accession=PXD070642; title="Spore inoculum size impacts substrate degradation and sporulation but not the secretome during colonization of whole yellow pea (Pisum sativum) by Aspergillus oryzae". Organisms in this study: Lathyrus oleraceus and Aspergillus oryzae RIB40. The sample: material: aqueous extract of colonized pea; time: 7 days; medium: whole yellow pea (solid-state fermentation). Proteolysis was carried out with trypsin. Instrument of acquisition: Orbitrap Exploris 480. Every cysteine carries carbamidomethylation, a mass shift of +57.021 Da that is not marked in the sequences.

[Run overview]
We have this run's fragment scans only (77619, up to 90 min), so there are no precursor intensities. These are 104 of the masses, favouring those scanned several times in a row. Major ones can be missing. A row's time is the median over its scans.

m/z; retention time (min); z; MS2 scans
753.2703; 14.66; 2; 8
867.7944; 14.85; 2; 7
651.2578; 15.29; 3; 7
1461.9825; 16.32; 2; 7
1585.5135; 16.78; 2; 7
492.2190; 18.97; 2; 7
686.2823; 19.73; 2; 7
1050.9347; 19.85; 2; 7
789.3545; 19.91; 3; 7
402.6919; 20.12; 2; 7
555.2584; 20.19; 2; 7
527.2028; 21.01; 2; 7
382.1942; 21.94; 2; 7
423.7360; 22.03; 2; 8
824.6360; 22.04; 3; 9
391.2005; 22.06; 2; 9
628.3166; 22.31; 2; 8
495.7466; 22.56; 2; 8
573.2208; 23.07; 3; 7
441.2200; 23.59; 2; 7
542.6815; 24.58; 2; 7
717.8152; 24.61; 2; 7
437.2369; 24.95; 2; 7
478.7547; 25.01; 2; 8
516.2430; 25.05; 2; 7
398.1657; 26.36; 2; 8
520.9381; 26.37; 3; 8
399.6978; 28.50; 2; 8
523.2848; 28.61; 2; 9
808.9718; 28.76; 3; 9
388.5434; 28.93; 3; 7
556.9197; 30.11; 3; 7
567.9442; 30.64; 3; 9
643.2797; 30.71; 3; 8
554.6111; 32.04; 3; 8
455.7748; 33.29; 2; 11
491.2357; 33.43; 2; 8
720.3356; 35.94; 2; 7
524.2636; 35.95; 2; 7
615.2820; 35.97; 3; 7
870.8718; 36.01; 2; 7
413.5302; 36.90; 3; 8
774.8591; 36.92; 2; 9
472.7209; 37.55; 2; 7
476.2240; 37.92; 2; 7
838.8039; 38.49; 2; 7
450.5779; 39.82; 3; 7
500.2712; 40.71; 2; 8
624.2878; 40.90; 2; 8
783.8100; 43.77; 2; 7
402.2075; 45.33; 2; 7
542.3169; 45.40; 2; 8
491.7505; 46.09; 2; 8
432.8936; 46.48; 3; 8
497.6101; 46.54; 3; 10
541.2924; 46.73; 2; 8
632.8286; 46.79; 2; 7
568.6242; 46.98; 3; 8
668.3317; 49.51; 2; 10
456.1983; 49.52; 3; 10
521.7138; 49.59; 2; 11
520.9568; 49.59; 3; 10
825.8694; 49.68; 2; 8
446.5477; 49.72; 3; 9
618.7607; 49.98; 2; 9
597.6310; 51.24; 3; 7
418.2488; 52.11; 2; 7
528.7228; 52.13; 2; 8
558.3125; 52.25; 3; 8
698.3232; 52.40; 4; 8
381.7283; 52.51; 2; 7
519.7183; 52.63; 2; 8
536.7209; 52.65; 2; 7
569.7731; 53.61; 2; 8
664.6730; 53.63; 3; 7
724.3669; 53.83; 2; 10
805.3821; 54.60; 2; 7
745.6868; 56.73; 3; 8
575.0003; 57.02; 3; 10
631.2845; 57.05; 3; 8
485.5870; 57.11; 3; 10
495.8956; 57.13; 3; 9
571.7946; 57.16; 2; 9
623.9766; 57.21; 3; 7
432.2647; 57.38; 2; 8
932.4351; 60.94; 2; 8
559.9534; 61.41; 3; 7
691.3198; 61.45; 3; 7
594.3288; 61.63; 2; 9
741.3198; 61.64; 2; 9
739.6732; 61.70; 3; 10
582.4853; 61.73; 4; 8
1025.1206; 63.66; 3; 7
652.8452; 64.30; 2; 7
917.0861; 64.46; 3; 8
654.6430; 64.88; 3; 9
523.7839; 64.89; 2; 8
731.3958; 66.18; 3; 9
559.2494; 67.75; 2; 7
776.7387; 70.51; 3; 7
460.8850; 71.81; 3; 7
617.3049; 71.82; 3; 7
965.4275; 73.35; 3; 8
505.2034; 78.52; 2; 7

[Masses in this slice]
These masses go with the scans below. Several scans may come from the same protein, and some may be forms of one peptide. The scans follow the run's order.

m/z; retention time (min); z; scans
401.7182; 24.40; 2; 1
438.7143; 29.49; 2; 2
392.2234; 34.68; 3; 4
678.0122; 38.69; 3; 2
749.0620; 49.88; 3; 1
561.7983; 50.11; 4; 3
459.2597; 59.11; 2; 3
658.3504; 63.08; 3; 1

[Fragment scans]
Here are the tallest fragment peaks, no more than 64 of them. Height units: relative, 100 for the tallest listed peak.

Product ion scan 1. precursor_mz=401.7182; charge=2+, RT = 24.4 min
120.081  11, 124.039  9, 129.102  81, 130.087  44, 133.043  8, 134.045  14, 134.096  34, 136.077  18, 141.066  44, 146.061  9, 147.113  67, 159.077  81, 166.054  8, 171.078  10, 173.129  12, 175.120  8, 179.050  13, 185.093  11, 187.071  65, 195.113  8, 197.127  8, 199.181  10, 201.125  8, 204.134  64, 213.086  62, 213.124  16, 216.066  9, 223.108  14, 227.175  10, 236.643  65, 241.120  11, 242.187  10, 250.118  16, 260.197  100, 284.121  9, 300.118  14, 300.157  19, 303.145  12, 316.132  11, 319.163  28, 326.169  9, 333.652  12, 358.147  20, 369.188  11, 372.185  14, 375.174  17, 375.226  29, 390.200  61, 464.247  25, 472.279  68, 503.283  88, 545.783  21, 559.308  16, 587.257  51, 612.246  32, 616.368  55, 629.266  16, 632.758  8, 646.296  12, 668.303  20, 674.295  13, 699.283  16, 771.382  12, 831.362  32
Marked peaks: {"y1 +K": 147.113, "y2 +G": 204.134, "y3 +D": 319.163, "y4 +A": 390.200, "y5 +L": 503.283, "y6 +I": 616.368, "b2 +GE": 187.071, "b3 +I": 300.157, "y1-H2O": 129.102, "y1-NH3": 130.087, "y4-H2O": 372.185, "a2": 159.077}
Candidate: GEILADGK (99%)
Source protein: DNA, SC009 (AO090009000315, Q2UUH2)

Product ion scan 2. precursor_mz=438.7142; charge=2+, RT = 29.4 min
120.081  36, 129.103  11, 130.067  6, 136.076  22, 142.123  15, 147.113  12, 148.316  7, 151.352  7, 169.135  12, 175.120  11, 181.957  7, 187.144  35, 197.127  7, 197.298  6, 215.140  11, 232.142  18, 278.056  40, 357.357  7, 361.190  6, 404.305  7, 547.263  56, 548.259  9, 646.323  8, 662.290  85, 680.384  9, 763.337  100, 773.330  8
Marked peaks: {"y1 +R": 175.120, "y2 +G": 232.142, "y4 +WE": 547.263, "y5 +D": 662.290, "y6 +T": 763.337, "b2 +IT": 215.140, "b2-H2O": 197.127, "a2": 187.144}
Candidate: ITDWEGR (99%)
Source protein: DNA, SC009 (AO090009000315, Q2UUH2)

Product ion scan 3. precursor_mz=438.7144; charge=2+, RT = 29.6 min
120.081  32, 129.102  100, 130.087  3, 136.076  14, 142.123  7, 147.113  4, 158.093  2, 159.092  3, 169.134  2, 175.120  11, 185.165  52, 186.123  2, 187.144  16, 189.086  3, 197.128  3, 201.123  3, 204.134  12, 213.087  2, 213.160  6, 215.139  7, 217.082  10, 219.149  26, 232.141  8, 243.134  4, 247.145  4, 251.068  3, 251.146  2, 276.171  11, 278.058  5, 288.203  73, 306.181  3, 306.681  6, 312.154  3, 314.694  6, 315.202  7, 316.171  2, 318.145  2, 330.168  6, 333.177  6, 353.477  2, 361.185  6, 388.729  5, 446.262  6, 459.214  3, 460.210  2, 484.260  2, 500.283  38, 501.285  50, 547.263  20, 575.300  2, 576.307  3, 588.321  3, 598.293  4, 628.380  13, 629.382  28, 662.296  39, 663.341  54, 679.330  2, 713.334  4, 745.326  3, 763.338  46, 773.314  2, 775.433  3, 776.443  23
The same precursor as scan 2 and at about the same time. The peaks in common include that scan's b2, y1, y2, y4, y5 and y6.
Marked peaks: {"y1 +R": 175.120, "y2 +G": 232.141, "y3 +E": 361.185, "y4 +W": 547.263, "y5 +D": 662.296, "y6 +T": 763.338, "b2 +IT": 215.139, "b3 +D": 330.168, "y1-NH3": 158.093, "y6-H2O": 745.326, "b2-H2O": 197.128, "b3-H2O": 312.154, "a2": 187.144, "imm. W": 159.092}
Candidate: ITDWEGR (99%)
Source protein: DNA, SC009 (AO090009000315, Q2UUH2)

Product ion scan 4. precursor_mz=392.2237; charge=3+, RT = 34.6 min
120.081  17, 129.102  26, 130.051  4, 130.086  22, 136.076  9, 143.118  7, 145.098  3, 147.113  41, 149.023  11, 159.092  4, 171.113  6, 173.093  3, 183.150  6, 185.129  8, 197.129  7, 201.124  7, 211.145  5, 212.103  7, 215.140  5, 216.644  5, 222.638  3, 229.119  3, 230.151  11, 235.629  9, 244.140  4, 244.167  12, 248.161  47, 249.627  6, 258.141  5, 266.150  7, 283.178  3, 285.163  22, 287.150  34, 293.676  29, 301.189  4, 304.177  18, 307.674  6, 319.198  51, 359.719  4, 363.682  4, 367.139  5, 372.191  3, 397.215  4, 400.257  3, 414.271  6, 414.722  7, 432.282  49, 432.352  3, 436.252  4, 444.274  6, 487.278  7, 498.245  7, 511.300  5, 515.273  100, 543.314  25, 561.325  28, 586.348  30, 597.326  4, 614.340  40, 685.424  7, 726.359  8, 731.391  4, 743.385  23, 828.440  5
Marked peaks: {"y1 +K": 147.113, "y2 +T": 248.161, "y3 +A": 319.198, "y4 +I": 432.282, "y4^2": 216.644, "y5 +E": 561.325, "y8^2 +PNV": 436.252, "b2 +FR": 304.177, "b4 +PN": 515.273, "b4^2": 258.141, "b5 +V": 614.340, "b5^2": 307.674, "b6 +E": 743.385, "b6^2": 372.191, "y1-H2O": 129.102, "y1-NH3": 130.086, "y2-H2O": 230.151, "y3-H2O": 301.189, "y4-H2O": 414.271, "y5-H2O": 543.314, "b2-NH3": 287.150, "b4-NH3": 498.245, "b4-NH3^2": 249.627, "b6-NH3": 726.359, "b6-NH3^2": 363.682, "a4": 487.278, "a5": 586.348, "int AT-CO": 145.098, "int AT": 173.093, "int IA": 185.129, "int VE-CO": 201.124, "int PN": 212.103, "int VE": 229.119, "imm. F": 120.081}
Candidate: FRPNVEIATK (99%)
Source protein: DNA, SC009 (AO090009000315, Q2UUH2)

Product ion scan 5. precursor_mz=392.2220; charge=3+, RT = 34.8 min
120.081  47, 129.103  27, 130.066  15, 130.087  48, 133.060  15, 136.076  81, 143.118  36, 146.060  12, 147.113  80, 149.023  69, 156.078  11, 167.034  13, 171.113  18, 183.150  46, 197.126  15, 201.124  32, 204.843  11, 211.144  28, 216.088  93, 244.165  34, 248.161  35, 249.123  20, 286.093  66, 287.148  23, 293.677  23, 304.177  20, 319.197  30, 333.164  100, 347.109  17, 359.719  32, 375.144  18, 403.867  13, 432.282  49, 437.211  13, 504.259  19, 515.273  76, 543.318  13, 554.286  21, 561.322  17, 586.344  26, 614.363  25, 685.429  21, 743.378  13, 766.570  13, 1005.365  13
The same precursor as scan 4 and at about the same time. Shared peaks include that scan's b2, b4, b6, y1, y2, y3, y4 and y5.
Marked peaks: {"y1 +K": 147.113, "y2 +T": 248.161, "y3 +A": 319.197, "y4 +I": 432.282, "y5 +E": 561.322, "b2 +FR": 304.177, "b4 +PN": 515.273, "b6 +VE": 743.378, "y1-H2O": 129.103, "y1-NH3": 130.087, "y5-H2O": 543.318, "b2-NH3": 287.148, "imm. F": 120.081}
Candidate: FRPNVEIATK (99%)
Source protein: DNA, SC009 (AO090009000315, Q2UUH2)

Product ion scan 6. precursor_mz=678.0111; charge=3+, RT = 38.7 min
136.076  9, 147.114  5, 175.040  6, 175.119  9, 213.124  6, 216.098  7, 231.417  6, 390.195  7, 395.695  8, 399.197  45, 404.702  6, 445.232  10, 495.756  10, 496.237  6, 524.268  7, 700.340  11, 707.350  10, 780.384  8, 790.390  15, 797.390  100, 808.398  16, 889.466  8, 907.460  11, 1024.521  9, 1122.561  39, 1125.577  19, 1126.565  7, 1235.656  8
Marked peaks: {"y1 +R": 175.119, "y6": 700.340, "y7 +P": 797.390, "y7^2": 399.197, "y10 +GGI": 1024.521, "y11 +T": 1125.577, "b6": 707.350, "b7 +T": 808.398, "b7^2": 404.702, "b8 +V": 907.460, "b11 +TGG": 1122.561, "b12 +I": 1235.656, "y4-H2O": 524.268, "y7-H2O^2": 390.195, "b7-H2O": 790.390, "b7-H2O^2": 395.695, "b8-H2O": 889.466, "b8-H2O^2": 445.232, "b9-H2O^2": 495.756, "int TGG": 216.098}
Candidate: HVNIDQTVTGGIPGTTEHR (90%)
Source protein: DNA, SC009 (AO090009000315, Q2UUH2)

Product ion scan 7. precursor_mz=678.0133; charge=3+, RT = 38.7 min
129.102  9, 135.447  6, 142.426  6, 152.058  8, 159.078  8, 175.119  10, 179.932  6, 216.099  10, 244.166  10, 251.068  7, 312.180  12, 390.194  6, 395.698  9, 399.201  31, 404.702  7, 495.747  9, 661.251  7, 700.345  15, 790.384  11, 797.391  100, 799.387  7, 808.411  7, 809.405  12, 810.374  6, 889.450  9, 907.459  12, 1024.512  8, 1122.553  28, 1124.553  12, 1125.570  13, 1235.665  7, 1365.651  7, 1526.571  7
The same precursor as scan 6 and at about the same time. Shared peaks include that scan's b8, b11, y1, y6, y7, y7^2, y10 and y11.
Marked peaks: {"y1 +R": 175.119, "y2 +H": 312.180, "y6": 700.345, "y7 +P": 797.391, "y7^2": 399.201, "y10 +GGI": 1024.512, "y11 +T": 1125.570, "b7": 808.411, "b7^2": 404.702, "b8 +V": 907.459, "b11 +TGG": 1122.553, "y7-H2O^2": 390.194, "b7-H2O": 790.384, "b7-H2O^2": 395.698, "b8-H2O": 889.450, "b9-H2O^2": 495.747, "int TG": 159.078, "int TGG": 216.099}
Candidate: HVNIDQTVTGGIPGTTEHR (90%)
Source protein: DNA, SC009 (AO090009000315, Q2UUH2)

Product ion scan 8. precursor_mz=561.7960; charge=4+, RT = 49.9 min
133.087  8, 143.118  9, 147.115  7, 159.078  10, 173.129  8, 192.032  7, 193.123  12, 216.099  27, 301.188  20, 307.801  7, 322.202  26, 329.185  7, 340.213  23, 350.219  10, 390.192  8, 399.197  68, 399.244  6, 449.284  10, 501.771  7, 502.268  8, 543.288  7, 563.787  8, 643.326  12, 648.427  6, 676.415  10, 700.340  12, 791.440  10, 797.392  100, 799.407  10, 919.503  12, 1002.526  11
Against scan 7, the neutral mass is about 212.14 Da heavier. The peaks in common include that scan's y6, y7 and y7^2.
Marked peaks: {"y5": 643.326, "y6 +G": 700.340, "y7 +P": 797.392, "y7^2": 399.197, "b3 +VLH": 350.219, "b4 +V": 449.284, "b6 +NI": 676.415, "b7 +D": 791.440, "b8 +Q": 919.503, "y7-H2O^2": 390.192, "b9-H2O": 1002.526, "b9-H2O^2": 501.771, "b9-NH3^2": 502.268, "int TG": 159.078, "int TGG": 216.099, "int QTV": 329.185}
Candidate: VLHVNIDQTVTGGIPGTTEHR (90%)
Source protein: DNA, SC009 (AO090009000315, Q2UUH2)

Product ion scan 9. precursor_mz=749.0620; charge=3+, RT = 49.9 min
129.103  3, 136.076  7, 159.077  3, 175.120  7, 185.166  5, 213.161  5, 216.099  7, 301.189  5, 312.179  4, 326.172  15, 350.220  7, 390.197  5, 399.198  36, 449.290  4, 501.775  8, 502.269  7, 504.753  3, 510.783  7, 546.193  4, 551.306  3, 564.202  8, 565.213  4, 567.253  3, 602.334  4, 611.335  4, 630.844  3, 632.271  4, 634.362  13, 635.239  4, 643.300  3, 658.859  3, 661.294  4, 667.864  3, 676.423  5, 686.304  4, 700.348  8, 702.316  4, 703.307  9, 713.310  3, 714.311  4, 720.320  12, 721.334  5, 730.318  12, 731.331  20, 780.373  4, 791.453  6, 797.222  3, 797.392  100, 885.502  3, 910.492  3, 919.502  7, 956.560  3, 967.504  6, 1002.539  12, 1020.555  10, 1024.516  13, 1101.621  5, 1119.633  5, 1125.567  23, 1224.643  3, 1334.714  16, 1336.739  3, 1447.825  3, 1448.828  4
Marked peaks: {"y1 +R": 175.120, "y2 +H": 312.179, "y6": 700.348, "y7 +P": 797.392, "y7^2": 399.198, "y8 +I": 910.492, "y9 +G": 967.504, "y10 +G": 1024.516, "y11 +T": 1125.567, "y12 +V": 1224.643, "b2 +VL": 213.161, "b3 +H": 350.220, "b4 +V": 449.290, "b6 +NI": 676.423, "b7 +D": 791.453, "b8 +Q": 919.502, "b9 +T": 1020.555, "b9^2": 510.783, "b10 +V": 1119.633, "b13 +TGG": 1334.714, "b13^2": 667.864, "b14 +I": 1447.825, "y7-NH3": 780.373, "y7-H2O^2": 390.197, "b9-H2O": 1002.539, "b9-H2O^2": 501.775, "b9-NH3^2": 502.269, "b10-H2O": 1101.621, "b10-H2O^2": 551.306, "b11-NH3^2": 602.334, "b12-NH3^2": 630.844, "b13-H2O^2": 658.859, "a2": 185.166, "int TG": 159.077, "int TGG": 216.099, "b14+i": 1448.828}
Candidate: VLHVNIDQTVTGGIPGTTEHR picked at isotope +1 (99%)
Source protein: DNA, SC009 (AO090009000315, Q2UUH2)

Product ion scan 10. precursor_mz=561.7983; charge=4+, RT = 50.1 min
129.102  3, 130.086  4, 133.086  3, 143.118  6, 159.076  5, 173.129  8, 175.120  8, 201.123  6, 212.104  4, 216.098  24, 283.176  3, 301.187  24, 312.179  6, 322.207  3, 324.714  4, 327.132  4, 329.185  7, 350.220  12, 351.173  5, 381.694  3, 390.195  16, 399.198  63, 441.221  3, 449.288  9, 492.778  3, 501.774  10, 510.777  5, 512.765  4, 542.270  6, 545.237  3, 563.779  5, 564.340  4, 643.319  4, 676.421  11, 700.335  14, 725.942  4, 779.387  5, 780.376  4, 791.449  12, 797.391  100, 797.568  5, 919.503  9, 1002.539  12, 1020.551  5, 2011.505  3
Same precursor as scan 8 and at about the same time. The peaks in common include that scan's b4, b6, b7, b8, y5, y6, y7 and y7^2.
Marked peaks: {"y1 +R": 175.120, "y2 +H": 312.179, "y3 +E": 441.221, "y4 +T": 542.270, "y5 +T": 643.319, "y6 +G": 700.335, "y7 +P": 797.391, "y7^2": 399.198, "y10^2 +GGI": 512.765, "b3 +VLH": 350.220, "b4 +V": 449.288, "b6 +NI": 676.421, "b7 +D": 791.449, "b8 +Q": 919.503, "b9 +T": 1020.551, "b9^2": 510.777, "y7-H2O": 779.387, "y7-NH3": 780.376, "y7-H2O^2": 390.195, "b9-H2O": 1002.539, "b9-H2O^2": 501.774, "int TG": 159.076, "int TV-CO": 173.129, "int TV": 201.123, "int TGG": 216.098, "int QTV": 329.185}
Candidate: VLHVNIDQTVTGGIPGTTEHR (99%)
Source protein: DNA, SC009 (AO090009000315, Q2UUH2)

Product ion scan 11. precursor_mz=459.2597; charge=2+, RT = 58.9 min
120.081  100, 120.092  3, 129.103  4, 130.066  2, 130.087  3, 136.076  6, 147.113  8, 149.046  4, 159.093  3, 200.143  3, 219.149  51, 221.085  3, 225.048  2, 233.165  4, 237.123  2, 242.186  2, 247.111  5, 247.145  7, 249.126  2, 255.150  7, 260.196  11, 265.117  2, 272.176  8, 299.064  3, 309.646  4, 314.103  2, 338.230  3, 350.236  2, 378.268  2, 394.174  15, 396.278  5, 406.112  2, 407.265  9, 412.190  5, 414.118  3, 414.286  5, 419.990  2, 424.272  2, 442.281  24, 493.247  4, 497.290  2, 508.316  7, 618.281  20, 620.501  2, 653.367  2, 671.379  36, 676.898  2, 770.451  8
Marked peaks: {"y1 +K": 147.113, "y2 +I": 260.196, "y3 +F": 407.265, "y4 +T": 508.316, "y5 +Y": 671.379, "y6 +V": 770.451, "b2 +FV": 247.145, "y1-H2O": 129.103, "y1-NH3": 130.087, "y2-H2O": 242.186, "y5-H2O": 653.367, "b4-H2O": 493.247, "a2": 219.149, "int YT-CO": 237.123, "int TF": 249.126, "int YT": 265.117, "int YTF": 412.190, "imm. F": 120.081, "imm. Y": 136.076}
Candidate: FVYTFIK (99%)
Source protein: DNA, SC009 (AO090009000315, Q2UUH2)

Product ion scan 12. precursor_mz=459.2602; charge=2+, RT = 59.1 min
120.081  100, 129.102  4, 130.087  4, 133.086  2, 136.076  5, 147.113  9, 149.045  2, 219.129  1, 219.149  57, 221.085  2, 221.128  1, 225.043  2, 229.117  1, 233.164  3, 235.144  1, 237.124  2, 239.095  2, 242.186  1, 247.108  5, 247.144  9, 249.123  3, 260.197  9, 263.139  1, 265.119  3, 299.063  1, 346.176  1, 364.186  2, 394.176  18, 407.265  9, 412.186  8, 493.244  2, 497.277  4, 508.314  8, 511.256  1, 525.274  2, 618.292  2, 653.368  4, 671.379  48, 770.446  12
The same precursor as scan 11 and at about the same time. Shared peaks include scan 11's b2, y1, y2, y3, y4, y5 and y6.
Marked peaks: {"y1 +K": 147.113, "y2 +I": 260.197, "y3 +F": 407.265, "y4 +T": 508.314, "y5 +Y": 671.379, "y6 +V": 770.446, "b2 +FV": 247.144, "b4 +YT": 511.256, "y1-H2O": 129.102, "y1-NH3": 130.087, "y2-H2O": 242.186, "y5-H2O": 653.368, "b4-H2O": 493.244, "a2": 219.149, "int TF-CO": 221.128, "int VY-CO": 235.144, "int YT-CO": 237.124, "int YT-H2O": 247.108, "int TF": 249.123, "int VY": 263.139, "int YT": 265.119, "int VYT-H2O": 346.176, "int VYT": 364.186, "int YTF-H2O": 394.176, "int YTF": 412.186, "int YTFI": 525.274, "imm. F": 120.081, "imm. Y": 136.076}
Candidate: FVYTFIK (99%)
Source protein: DNA, SC009 (AO090009000315, Q2UUH2)

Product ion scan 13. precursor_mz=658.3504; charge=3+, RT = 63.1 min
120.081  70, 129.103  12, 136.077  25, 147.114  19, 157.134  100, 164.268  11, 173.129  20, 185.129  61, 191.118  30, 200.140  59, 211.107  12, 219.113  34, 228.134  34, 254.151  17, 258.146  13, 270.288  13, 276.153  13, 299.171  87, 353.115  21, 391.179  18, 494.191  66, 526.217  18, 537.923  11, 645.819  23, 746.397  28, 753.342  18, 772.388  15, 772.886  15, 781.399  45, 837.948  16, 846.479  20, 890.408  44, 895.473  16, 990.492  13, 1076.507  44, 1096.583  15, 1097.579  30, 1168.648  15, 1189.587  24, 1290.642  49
Marked peaks: {"y1 +K": 147.114, "y2 +E": 276.153, "y3 +D": 391.179, "y6 +QYA": 753.342, "y7 +H": 890.408, "y9 +SV": 1076.507, "y10 +L": 1189.587, "y11 +T": 1290.642, "y11^2": 645.819, "y14^2 +ATV": 781.399, "y15^2 +I": 837.948, "b2 +AL": 185.129, "b3 +N": 299.171, "y1-H2O": 129.103, "y2-H2O": 258.146, "y14-H2O^2": 772.388, "y14-NH3^2": 772.886, "a2": 157.134, "int LN-CO": 200.140, "int LN": 228.134, "imm. Y": 136.077}
Candidate: ALNIATVTLSVHQYADEK (99%)
Source protein: DNA, SC009 (AO090009000315, Q2UUH2)

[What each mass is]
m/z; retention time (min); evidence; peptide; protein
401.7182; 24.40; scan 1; GEILADGK; DNA, SC009 (Q2UUH2)
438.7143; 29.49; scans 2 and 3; ITDWEGR; DNA, SC009 (Q2UUH2)
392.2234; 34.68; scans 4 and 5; FRPNVEIATK; DNA, SC009 (Q2UUH2)
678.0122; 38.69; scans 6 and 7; HVNIDQTVTGGIPGTTEHR; DNA, SC009 (Q2UUH2)
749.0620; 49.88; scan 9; VLHVNIDQTVTGGIPGTTEHR picked at isotope +1; DNA, SC009 (Q2UUH2)
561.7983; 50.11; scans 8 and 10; VLHVNIDQTVTGGIPGTTEHR; DNA, SC009 (Q2UUH2)
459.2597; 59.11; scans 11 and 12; FVYTFIK; DNA, SC009 (Q2UUH2)
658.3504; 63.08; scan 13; ALNIATVTLSVHQYADEK; DNA, SC009 (Q2UUH2)

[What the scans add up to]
- Scans 1, 2, 3, 4, 5, 6, 7, 8, 9, 10, 11, 12 and 13: 7 peptides of DNA, SC009 (AO090009000315, Q2UUH2). These scans cover residues 8-25, 29-56, 83-92, 104-111 and 180-186 of its 189 residues.